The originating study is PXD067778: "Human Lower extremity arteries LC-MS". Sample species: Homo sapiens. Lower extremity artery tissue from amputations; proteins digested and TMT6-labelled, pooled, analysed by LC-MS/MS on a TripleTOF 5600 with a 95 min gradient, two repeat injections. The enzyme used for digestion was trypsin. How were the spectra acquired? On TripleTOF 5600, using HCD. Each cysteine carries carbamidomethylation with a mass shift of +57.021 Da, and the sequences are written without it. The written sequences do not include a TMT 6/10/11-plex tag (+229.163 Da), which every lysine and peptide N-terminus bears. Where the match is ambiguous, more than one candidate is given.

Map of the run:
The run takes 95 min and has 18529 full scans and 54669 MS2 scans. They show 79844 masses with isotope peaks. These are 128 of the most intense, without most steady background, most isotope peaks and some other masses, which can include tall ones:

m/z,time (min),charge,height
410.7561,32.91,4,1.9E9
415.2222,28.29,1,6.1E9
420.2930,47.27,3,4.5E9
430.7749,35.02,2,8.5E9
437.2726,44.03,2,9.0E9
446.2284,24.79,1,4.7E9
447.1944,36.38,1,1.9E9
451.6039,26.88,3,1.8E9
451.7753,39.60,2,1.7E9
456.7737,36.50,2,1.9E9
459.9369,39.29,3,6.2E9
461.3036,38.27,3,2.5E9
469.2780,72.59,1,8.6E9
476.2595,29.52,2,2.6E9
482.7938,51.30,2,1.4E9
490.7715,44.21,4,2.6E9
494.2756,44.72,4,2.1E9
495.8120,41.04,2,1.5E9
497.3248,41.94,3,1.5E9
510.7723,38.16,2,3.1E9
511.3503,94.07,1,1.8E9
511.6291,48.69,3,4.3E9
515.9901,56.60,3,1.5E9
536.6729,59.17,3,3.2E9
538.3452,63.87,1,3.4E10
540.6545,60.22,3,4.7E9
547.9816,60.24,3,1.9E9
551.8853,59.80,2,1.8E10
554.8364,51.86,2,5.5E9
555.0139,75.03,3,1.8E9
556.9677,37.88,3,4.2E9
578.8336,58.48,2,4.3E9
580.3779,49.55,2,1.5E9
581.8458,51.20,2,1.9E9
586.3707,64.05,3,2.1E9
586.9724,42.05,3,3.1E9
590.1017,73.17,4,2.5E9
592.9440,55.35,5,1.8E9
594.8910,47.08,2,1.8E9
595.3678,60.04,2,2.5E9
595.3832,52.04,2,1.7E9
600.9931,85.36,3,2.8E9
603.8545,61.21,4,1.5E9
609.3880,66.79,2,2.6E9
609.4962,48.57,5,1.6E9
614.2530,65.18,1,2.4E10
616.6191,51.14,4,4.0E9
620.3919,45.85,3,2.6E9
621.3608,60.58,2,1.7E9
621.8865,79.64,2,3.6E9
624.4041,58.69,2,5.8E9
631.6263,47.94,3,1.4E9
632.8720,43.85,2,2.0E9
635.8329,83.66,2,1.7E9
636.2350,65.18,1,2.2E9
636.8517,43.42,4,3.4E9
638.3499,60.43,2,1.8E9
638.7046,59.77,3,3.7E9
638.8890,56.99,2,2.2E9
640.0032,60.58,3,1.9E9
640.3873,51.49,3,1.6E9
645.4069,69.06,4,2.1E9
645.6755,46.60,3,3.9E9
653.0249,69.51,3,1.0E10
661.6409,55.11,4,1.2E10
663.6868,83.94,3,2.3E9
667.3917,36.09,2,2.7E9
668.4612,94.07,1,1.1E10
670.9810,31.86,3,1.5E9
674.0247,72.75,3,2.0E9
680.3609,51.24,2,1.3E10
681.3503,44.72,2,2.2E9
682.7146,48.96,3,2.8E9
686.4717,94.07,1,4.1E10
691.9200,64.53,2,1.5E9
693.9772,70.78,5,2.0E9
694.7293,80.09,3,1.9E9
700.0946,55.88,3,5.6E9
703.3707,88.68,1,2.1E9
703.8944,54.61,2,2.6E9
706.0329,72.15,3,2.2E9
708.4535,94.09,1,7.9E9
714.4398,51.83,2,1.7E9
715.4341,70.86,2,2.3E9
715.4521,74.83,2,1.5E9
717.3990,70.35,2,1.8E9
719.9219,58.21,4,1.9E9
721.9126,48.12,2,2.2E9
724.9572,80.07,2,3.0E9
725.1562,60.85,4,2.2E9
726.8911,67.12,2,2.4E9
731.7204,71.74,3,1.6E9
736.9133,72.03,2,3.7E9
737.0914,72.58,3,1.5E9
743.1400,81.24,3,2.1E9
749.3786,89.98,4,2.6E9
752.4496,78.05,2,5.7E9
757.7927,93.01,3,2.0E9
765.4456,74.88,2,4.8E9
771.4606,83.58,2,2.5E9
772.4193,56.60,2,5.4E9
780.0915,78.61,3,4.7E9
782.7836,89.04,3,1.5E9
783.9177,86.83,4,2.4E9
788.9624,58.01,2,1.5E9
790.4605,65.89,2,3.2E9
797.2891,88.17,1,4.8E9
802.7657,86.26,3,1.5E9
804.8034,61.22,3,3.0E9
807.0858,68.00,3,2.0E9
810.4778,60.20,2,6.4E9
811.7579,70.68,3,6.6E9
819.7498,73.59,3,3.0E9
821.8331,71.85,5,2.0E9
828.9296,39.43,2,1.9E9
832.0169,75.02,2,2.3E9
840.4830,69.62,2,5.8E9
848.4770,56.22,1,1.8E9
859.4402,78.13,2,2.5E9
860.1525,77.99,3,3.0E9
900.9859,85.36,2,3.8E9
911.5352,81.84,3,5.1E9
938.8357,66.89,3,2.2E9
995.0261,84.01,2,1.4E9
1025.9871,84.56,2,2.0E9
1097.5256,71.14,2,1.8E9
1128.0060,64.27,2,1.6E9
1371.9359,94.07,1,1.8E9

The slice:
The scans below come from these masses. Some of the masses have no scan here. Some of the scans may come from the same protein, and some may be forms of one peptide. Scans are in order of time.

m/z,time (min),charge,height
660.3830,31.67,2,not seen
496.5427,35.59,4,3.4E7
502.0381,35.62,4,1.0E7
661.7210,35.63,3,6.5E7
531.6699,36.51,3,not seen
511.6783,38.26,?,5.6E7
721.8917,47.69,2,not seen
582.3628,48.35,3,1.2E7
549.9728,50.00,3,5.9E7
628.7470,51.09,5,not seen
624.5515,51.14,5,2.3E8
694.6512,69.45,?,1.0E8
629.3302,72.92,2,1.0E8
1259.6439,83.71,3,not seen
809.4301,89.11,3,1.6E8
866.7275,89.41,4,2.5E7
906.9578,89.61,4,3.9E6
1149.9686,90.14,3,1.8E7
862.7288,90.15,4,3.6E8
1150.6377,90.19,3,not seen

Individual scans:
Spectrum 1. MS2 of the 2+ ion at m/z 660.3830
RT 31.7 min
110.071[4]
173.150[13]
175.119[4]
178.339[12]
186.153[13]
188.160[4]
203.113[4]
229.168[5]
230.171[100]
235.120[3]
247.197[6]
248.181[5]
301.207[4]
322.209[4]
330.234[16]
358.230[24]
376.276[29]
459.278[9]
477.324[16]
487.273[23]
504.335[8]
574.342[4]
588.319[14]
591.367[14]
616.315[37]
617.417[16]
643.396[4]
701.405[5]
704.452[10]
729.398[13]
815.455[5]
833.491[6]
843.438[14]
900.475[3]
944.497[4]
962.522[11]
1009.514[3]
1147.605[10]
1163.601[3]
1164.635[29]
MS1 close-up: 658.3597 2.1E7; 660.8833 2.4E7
Peptide: QEELNTK - confident
From: Myosin light chain 3 (MYL3, P08590)
Ions assigned: 230.17: tag ion, 330.23: a1, 358.23: b1, 376.28: y1, 459.28: a2, 477.32: y2, 487.27: b2, 574.34: y3-NH3, 588.32: a3, 591.37: y3, 616.32: b3, 701.41: a4, 704.45: y4, 729.40: b4, 833.49: y5, 843.44: b5, 944.50: b6

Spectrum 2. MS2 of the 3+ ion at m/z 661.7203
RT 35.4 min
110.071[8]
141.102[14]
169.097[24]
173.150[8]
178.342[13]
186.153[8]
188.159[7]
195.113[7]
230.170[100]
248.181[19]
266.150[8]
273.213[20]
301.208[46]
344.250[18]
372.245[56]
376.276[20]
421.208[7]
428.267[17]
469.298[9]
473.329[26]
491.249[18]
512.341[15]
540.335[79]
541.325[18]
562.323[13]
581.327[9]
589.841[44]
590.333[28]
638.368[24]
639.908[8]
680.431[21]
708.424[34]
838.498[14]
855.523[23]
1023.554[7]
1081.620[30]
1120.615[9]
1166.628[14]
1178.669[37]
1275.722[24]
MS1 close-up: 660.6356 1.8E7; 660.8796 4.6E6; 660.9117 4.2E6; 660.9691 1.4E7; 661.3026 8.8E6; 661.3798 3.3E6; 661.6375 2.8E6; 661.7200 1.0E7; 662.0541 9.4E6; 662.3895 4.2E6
Peptide: AAPAPAPPPEPERPK - confident
From: Myosin light chain 3 (MYL3, P08590)
Ions assigned: 141.10: internal AP-CO, 169.10: internal AP, 195.11: internal PP, 230.17: tag ion, 266.15: internal PAP, 273.21: a1, 301.21: b1, 344.25: a2, 372.25: b2, 376.28: y1, 421.21: internal PPPE, 428.27: y5²⁺, 469.30: b3, 473.33: y2, 512.34: a4, 540.34: b4, 581.33: y8-NH3²⁺, 589.84: y8²⁺, 638.37: y9²⁺, 680.43: a6, 708.42: b6, 838.50: y5-NH3, 855.52: y5, 1081.62: y7, 1178.67: y8, 1275.72: y9

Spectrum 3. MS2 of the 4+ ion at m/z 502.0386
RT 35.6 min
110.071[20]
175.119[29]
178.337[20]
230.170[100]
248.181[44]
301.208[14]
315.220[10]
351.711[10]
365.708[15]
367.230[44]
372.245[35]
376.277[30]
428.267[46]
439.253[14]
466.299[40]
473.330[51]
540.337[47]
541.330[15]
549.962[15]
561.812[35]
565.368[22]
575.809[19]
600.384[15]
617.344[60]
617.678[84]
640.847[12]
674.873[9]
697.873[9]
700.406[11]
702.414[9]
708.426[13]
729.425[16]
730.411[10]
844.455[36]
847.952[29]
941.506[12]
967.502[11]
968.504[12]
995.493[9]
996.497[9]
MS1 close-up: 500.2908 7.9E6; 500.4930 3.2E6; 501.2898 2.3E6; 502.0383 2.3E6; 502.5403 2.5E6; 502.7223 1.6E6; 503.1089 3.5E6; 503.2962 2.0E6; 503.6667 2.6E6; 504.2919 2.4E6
Compared with scan 2, this peptide measures about 21.99 Da heavier. Recurring here: that scan's b1, b2, b4, b6, y1, y2 and y5²⁺.
Peptide: AAPAPAPPPEPERPK + a sodium ion in place of a proton (+21.982 Da) (site open) - probable
From: Myosin light chain 3 (MYL3, P08590)
Ions assigned: 230.17: tag ion, 301.21: b1, 315.22: y3²⁺, 372.25: b2, 376.28: y1, 428.27: y5²⁺, 473.33: y2, 540.34: b4, 640.85: y9-NH3²⁺, 708.43: b6, 844.46: y14-NH3²⁺

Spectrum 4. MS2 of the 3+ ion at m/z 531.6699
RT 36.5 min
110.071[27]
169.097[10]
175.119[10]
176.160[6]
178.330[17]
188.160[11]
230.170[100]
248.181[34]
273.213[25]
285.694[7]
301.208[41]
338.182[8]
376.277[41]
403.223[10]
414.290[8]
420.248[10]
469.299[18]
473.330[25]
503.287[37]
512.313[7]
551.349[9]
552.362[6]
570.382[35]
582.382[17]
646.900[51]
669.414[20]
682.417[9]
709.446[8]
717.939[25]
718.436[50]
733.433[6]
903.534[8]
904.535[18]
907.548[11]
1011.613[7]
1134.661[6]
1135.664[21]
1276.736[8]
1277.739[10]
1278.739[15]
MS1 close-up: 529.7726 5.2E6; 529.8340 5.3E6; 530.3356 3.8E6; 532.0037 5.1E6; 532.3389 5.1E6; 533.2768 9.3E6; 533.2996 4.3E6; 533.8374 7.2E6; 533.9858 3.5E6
Peptide: APALSPTRPPK - confident
From: Isoform 3 of Sorbin and SH3 domain-containing protein 2 (SORBS2, O94875-3) (or a close relative)
Ions assigned: 230.17: tag ion, 273.21: a1, 285.69: y3²⁺, 301.21: b1, 376.28: y1, 469.30: b3, 473.33: y2, 512.31: b8²⁺, 570.38: y3, 582.38: b4, 646.90: y10²⁺, 669.41: b5, 1011.61: y7

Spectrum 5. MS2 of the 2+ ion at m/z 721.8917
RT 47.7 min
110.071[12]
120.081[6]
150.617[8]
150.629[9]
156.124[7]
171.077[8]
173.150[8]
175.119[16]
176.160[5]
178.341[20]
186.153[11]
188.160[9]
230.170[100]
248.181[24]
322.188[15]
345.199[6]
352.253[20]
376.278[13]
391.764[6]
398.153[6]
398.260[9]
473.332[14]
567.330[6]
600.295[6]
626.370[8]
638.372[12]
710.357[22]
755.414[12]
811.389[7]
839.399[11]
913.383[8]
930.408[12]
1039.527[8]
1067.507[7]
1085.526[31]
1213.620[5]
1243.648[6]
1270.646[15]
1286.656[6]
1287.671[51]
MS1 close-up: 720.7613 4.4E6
Peptide: LTEDEVEK with a sodium ion in place of a proton (+21.982 Da) (unlocalised) - possible
From: Myosin light chain 3 (MYL3, P08590), if the peptide is right
Ions assigned: 230.17: tag ion, 376.28: y1, 755.41: y4, 839.40: b5, 1067.51: b7

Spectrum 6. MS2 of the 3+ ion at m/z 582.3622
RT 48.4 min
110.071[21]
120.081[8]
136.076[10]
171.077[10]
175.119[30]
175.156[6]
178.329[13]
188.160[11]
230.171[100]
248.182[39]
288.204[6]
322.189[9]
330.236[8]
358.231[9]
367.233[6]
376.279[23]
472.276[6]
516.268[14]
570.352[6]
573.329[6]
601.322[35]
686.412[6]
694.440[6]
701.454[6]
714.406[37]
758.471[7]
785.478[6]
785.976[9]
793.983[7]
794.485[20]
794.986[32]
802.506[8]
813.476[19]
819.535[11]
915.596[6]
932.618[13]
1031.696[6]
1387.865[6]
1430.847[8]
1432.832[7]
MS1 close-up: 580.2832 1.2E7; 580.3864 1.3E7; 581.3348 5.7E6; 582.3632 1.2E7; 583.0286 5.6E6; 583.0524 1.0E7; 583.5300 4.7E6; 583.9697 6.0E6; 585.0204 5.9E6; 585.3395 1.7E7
Peptide: QGGELVITSVKR - confident
From: Secreted frizzled-related protein 2 (SFRP2, Q96HF1)
Ions assigned: 175.12: y1, 230.17: tag ion, 330.24: a1, 358.23: b1, 472.28: b3, 573.33: a4, 601.32: b4, 686.41: a5, 694.44: y11²⁺, 701.45: y4-NH3, 714.41: b5, 785.48: a6, 802.51: y5-NH3, 813.48: b6, 819.54: y5, 915.60: y6-NH3, 932.62: y6, 1031.70: y7, 1387.87: y11

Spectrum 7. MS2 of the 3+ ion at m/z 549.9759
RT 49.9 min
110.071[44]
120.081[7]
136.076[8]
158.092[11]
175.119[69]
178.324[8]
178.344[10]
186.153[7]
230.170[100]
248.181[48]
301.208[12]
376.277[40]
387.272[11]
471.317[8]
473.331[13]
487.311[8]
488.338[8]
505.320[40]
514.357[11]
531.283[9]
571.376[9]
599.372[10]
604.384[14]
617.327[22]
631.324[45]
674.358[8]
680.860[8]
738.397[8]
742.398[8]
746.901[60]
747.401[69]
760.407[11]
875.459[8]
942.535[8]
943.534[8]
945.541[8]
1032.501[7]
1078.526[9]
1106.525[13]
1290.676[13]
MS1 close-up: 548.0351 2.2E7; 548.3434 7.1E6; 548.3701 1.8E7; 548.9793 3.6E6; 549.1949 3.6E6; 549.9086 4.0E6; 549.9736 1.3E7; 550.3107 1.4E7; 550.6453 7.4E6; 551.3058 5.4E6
Peptide: ALGQNPTQAEVLR, carrying a sodium ion in place of a proton (+21.982 Da) at an undetermined site - unlikely
From: Myosin light chain 3 (MYL3, P08590), if the peptide is right
Ions assigned: 158.09: y1-NH3, 175.12: y1, 230.17: tag ion, 301.21: b1, 387.27: y3, 471.32: b3, 571.38: a4, 599.37: b4, 674.36: y12²⁺, 1032.50: y9-NH3

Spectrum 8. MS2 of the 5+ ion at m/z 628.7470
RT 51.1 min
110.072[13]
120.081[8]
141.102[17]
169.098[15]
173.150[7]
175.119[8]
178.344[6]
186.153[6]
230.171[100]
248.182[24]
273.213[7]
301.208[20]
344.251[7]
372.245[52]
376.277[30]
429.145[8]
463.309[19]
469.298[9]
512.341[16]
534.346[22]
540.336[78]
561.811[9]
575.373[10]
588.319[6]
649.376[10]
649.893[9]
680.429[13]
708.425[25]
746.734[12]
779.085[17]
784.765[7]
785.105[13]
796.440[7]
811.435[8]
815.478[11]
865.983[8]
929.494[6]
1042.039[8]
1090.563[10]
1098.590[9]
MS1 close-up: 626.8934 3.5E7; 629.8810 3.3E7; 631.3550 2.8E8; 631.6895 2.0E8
Compared with scan 3, the neutral mass is about 1134.57 Da heavier. The peaks in common include that scan's b1, b2, b4, b6 and y1.
Peptide: AAPAPAPPPEPERPKEVEFDASK with a sodium ion in place of a proton (+21.982 Da) (unlocalised) - probable
From: Myosin light chain 3 (MYL3, P08590)
Ions assigned: 120.08: imm. F, 141.10: internal AP-CO, 169.10: internal AP, 230.17: tag ion, 273.21: a1, 301.21: b1, 344.25: a2, 372.25: b2, 376.28: y1, 463.31: y2, 469.30: b3, 512.34: a4, 534.35: y3, 540.34: b4, 649.38: y4, 680.43: a6, 708.43: b6, 746.73: y15³⁺, 779.09: y16³⁺, 796.44: y5, 811.44: y17³⁺

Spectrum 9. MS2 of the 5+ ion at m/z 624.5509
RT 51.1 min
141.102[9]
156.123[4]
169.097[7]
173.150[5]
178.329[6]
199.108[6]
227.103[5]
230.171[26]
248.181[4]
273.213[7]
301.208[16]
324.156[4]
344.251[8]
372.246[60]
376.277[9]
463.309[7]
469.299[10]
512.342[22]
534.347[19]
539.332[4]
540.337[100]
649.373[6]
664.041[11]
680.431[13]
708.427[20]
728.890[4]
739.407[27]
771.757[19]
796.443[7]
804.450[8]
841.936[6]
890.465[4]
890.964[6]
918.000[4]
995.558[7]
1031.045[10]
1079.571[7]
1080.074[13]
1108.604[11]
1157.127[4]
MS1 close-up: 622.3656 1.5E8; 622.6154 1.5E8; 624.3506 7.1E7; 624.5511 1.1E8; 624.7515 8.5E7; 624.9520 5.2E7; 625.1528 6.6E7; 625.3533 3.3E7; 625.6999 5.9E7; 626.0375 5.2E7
Peptide: AAPAPAPPPEPERPKEVEFDASK at M+1 - confident
From: Myosin light chain 3 (MYL3, P08590)
Ions assigned: 141.10: internal AP-CO, 169.10: internal AP, 199.11: internal PE-CO, 227.10: internal PE, 230.17: tag ion, 273.21: a1, 301.21: b1, 324.16: internal PPE, 344.25: a2, 372.25: b2, 376.28: y1, 463.31: y2, 469.30: b3, 512.34: a4, 534.35: y3, 540.34: b4, 649.37: y4, 664.04: y13³⁺, 680.43: a6, 708.43: b6, 739.41: y15³⁺, 771.76: y16³⁺, 796.44: y5, 804.45: b14²⁺, 995.56: y13²⁺, 1108.60: y15²⁺, 1157.13: y16²⁺

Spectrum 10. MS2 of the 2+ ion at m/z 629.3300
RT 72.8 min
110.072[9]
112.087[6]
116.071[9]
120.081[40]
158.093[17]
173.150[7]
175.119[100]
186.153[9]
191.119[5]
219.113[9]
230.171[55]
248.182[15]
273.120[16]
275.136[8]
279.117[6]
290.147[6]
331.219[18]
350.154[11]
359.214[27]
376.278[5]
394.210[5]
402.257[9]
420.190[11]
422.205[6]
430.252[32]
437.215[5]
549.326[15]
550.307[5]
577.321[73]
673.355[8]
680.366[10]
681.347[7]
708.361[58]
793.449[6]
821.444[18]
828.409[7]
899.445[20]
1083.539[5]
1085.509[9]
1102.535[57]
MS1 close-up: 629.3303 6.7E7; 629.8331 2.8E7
Peptide: EAFMLFDR - confident
From: Myosin light chain 3 (MYL3, P08590)
Ions assigned: 112.09: imm. R-NH3, 120.08: imm. F, 158.09: y1-NH3, 175.12: y1, 191.12: internal AF-CO, 219.11: internal AF, 230.17: tag ion, 273.12: y2-NH3, 279.12: internal FM, 290.15: y2, 331.22: a1, 350.15: internal AFM, 359.21: b1, 402.26: a2, 420.19: y3-NH3, 430.25: b2, 437.22: y3, 549.33: a3, 577.32: b3, 680.37: a4, 681.35: y5, 708.36: b4, 793.45: a5, 821.44: b5, 828.41: y6, 899.45: y7, 1083.54: b7

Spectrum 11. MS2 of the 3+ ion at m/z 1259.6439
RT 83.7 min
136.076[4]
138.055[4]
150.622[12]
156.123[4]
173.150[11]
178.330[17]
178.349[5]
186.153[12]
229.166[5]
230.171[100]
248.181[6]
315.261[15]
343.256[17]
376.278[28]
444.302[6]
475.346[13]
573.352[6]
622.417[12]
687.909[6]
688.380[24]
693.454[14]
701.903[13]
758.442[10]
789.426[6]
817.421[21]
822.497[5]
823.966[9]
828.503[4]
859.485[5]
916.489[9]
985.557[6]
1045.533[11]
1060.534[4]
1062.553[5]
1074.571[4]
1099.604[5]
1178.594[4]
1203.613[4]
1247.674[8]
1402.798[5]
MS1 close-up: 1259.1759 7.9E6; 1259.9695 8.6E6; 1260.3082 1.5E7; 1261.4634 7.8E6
Peptide: LTEDEVEKLMAGQEDSNGCINYEAFVK - confident
From: Myosin light chain 3 (MYL3, P08590)
Ions assigned: 136.08: imm. Y, 230.17: tag ion, 315.26: a1, 343.26: b1, 376.28: y1, 444.30: b2, 475.35: y2, 573.35: b3, 622.42: y3, 688.38: b4, 693.45: y4, 701.90: b8²⁺, 758.44: b9²⁺, 789.43: a5, 817.42: b5, 822.50: y5, 823.97: b10²⁺, 859.49: b11²⁺, 916.49: b6, 985.56: y6, 1045.53: b7, 1099.60: y7, 1402.80: b8

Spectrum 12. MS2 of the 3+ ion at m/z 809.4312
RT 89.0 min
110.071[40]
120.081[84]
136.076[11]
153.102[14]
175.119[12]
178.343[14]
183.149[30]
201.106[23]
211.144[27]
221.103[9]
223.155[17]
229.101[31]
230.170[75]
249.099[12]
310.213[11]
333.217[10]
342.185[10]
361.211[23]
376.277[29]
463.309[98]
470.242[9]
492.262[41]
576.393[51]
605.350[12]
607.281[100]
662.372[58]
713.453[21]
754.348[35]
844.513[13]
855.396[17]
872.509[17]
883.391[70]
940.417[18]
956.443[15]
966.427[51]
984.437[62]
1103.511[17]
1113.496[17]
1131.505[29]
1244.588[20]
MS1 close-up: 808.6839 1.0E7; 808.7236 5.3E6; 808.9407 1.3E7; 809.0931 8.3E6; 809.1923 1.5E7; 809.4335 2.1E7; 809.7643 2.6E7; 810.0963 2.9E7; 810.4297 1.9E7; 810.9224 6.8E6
Peptide: MMDFETFLPMLQHISK - confident
From: Myosin light chain 3 (MYL3, P08590)
Ions assigned: 110.07: imm. H, 120.08: imm. F, 183.15: internal LP-CO, 201.11: internal PM-CO, 211.14: internal LP, 223.16: y2-H2O²⁺, 229.10: internal PM, 230.17: tag ion, 333.22: a1, 342.19: internal LPM, 361.21: b1, 376.28: y1, 463.31: y2, 470.24: internal PMLQ, 576.39: y3, 607.28: b3, 713.45: y4, 754.35: b4, 855.40: a5, 883.39: b5, 956.44: a6, 966.43: b6-H2O, 984.44: b6, 1103.51: a7, 1113.50: b7-H2O, 1131.51: b7, 1244.59: b8

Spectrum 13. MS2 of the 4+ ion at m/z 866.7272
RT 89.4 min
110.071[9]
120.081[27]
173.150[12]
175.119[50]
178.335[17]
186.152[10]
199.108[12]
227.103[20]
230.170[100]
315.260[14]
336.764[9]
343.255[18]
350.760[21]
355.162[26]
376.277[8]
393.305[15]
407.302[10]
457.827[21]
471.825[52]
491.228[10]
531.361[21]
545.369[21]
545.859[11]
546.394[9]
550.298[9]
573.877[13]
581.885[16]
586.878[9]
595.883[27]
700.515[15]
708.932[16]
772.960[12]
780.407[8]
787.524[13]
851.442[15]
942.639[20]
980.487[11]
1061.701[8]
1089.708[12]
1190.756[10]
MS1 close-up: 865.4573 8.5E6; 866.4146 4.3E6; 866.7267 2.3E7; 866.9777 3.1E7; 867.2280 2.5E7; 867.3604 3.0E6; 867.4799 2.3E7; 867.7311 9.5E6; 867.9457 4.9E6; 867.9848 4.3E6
Peptide: IKIEFTPEQIEEFKEAFM[Oxidation]LFDR - probable
From: Myosin light chain 3 (MYL3, P08590)
Ions assigned: 120.08: imm. F, 175.12: y1, 199.11: internal TP, 227.10: internal PE, 230.17: tag ion, 315.26: a1, 343.26: b1, 350.76: b2²⁺, 355.16: internal PEQ, 407.30: b3²⁺, 471.83: b4²⁺, 550.30: y4, 586.88: b6-H2O²⁺, 595.88: b6²⁺, 700.52: b2, 708.93: b8²⁺, 772.96: b9²⁺, 780.41: y6-CH4SO, 851.44: y7-CH4SO, 942.64: b4, 980.49: y8-CH4SO, 1089.71: b5, 1190.76: b6

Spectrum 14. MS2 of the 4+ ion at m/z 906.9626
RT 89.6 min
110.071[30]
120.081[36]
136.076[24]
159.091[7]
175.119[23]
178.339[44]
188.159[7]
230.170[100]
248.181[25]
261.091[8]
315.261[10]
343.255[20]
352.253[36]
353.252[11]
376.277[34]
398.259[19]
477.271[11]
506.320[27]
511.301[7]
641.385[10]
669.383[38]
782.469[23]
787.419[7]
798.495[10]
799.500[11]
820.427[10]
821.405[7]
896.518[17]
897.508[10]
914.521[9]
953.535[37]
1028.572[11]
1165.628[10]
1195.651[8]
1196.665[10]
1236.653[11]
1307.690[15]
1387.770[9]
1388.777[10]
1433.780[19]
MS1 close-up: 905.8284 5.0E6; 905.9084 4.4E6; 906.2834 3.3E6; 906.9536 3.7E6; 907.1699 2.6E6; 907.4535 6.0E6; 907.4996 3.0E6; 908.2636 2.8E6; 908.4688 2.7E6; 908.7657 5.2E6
Peptide: LYYLNGIECAASAMEMSAIAAHNAALLAYHR - probable
From: Prenylcysteine oxidase 1 (PCYOX1, Q9UHG3)
Ions assigned: 110.07: imm. H, 136.08: imm. Y, 175.12: y1, 230.17: tag ion, 261.09: internal ME, 315.26: a1, 343.26: b1, 506.32: b2, 641.39: a3, 669.38: b3, 782.47: b4, 896.52: b5, 897.51: y8-NH3, 914.52: y8, 953.54: b6, 1028.57: y9, 1165.63: y10, 1195.65: b8, 1196.67: b8+i, 1236.65: y11, 1307.69: y12

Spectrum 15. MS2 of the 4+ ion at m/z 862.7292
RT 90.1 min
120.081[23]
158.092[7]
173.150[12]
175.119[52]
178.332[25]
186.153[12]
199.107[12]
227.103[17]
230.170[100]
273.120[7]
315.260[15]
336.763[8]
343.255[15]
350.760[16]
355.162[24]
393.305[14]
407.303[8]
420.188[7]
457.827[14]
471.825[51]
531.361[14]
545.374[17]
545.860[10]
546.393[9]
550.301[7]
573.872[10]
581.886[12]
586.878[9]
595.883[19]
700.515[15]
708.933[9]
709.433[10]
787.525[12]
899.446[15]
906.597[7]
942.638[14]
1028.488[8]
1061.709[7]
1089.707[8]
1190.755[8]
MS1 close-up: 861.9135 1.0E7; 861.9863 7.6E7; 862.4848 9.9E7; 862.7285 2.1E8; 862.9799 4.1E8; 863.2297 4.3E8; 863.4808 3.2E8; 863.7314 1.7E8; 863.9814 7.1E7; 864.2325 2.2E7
Relative to scan 13, the neutral mass is about 15.99 Da lighter. Recurring here: that scan's b4, b4²⁺, b5, b6, b6²⁺, b8²⁺, y1 and y4.
Peptide: IKIEFTPEQIEEFKEAFMLFDR - confident
From: Myosin light chain 3 (MYL3, P08590)
Ions assigned: 120.08: imm. F, 158.09: y1-NH3, 175.12: y1, 199.11: internal TP, 227.10: internal PE, 230.17: tag ion, 273.12: y2-NH3, 315.26: a1, 343.26: b1, 350.76: b2²⁺, 355.16: internal PEQ, 407.30: b3²⁺, 420.19: y3-NH3, 471.83: b4²⁺, 550.30: y4, 586.88: b6-H2O²⁺, 595.88: b6²⁺, 700.52: b2, 708.93: b8²⁺, 709.43: b8²⁺+i, 899.45: y7, 942.64: b4, 1028.49: y8, 1061.71: a5, 1089.71: b5, 1190.76: b6

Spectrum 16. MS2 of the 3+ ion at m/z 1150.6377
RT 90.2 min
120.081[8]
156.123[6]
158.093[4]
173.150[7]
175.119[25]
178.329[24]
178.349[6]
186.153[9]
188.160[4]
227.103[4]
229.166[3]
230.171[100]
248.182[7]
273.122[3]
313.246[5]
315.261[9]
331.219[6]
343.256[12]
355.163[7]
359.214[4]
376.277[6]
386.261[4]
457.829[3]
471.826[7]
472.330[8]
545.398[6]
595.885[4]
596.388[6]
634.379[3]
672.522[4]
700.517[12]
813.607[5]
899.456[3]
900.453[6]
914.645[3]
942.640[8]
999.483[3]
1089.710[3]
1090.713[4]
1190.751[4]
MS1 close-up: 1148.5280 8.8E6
Peptide: IKIEFTPEQIEEFKEAFMLFDR at M+2 - probable
From: Myosin light chain 3 (MYL3, P08590)
Ions assigned: 120.08: imm. F, 158.09: y1-NH3, 175.12: y1, 230.17: tag ion, 273.12: y2-NH3, 315.26: a1, 343.26: b1, 355.16: internal PEQ, 471.83: b4²⁺, 472.33: b4²⁺+i, 595.89: b6²⁺, 596.39: b6²⁺+i, 634.38: internal EFK, 672.52: a2, 700.52: b2, 813.61: b3, 899.46: y7, 900.45: y7+i, 914.65: a4, 942.64: b4, 1089.71: b5, 1090.71: b5+i, 1190.75: b6

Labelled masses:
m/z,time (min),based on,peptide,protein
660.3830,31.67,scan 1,QEELNTK,MYL3
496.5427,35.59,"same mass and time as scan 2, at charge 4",AAPAPAPPPEPERPK,MYL3
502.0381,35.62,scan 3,AAPAPAPPPEPERPK with a sodium ion in place of a proton (+21.982 Da) (unlocalised),MYL3
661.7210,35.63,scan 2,AAPAPAPPPEPERPK,MYL3
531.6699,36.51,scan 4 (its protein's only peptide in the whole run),APALSPTRPPK,SORBS2 (or a close relative) (rests on one peptide)
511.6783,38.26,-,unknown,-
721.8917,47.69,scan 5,"LTEDEVEK, carrying a sodium ion in place of a proton (+21.982 Da) at an undetermined site (only a guess)","MYL3, if the peptide is right"
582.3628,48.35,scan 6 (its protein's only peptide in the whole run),QGGELVITSVKR,SFRP2 (rests on one peptide)
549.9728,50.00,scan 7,ALGQNPTQAEVLR + a sodium ion in place of a proton (+21.982 Da) (site open) (only a guess),"MYL3, if the peptide is right"
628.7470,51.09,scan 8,"AAPAPAPPPEPERPKEVEFDASK and a sodium ion in place of a proton (+21.982 Da), position not fixed by the fragments",MYL3
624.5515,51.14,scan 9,AAPAPAPPPEPERPKEVEFDASK at M+1,MYL3
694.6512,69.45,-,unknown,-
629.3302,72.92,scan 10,EAFMLFDR,MYL3
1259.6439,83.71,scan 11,LTEDEVEKLMAGQEDSNGCINYEAFVK,MYL3
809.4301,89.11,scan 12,MMDFETFLPMLQHISK,MYL3
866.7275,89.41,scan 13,IKIEFTPEQIEEFKEAFM[Oxidation]LFDR,MYL3
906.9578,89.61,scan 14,LYYLNGIECAASAMEMSAIAAHNAALLAYHR,PCYOX1
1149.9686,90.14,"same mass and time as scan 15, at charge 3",IKIEFTPEQIEEFKEAFMLFDR,MYL3
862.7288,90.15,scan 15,IKIEFTPEQIEEFKEAFMLFDR,MYL3
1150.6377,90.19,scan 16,IKIEFTPEQIEEFKEAFMLFDR at M+2,MYL3

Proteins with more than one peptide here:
- Scans 1, 2, 3, 8, 9, 10, 11, 12, 13, 15 and 16: 7 peptides of Myosin light chain 3 (MYL3, P08590). These scans cover residues 19-63, 101-123 and 164-190 of its 195 residues. Scans 5 and 7 may belong here too.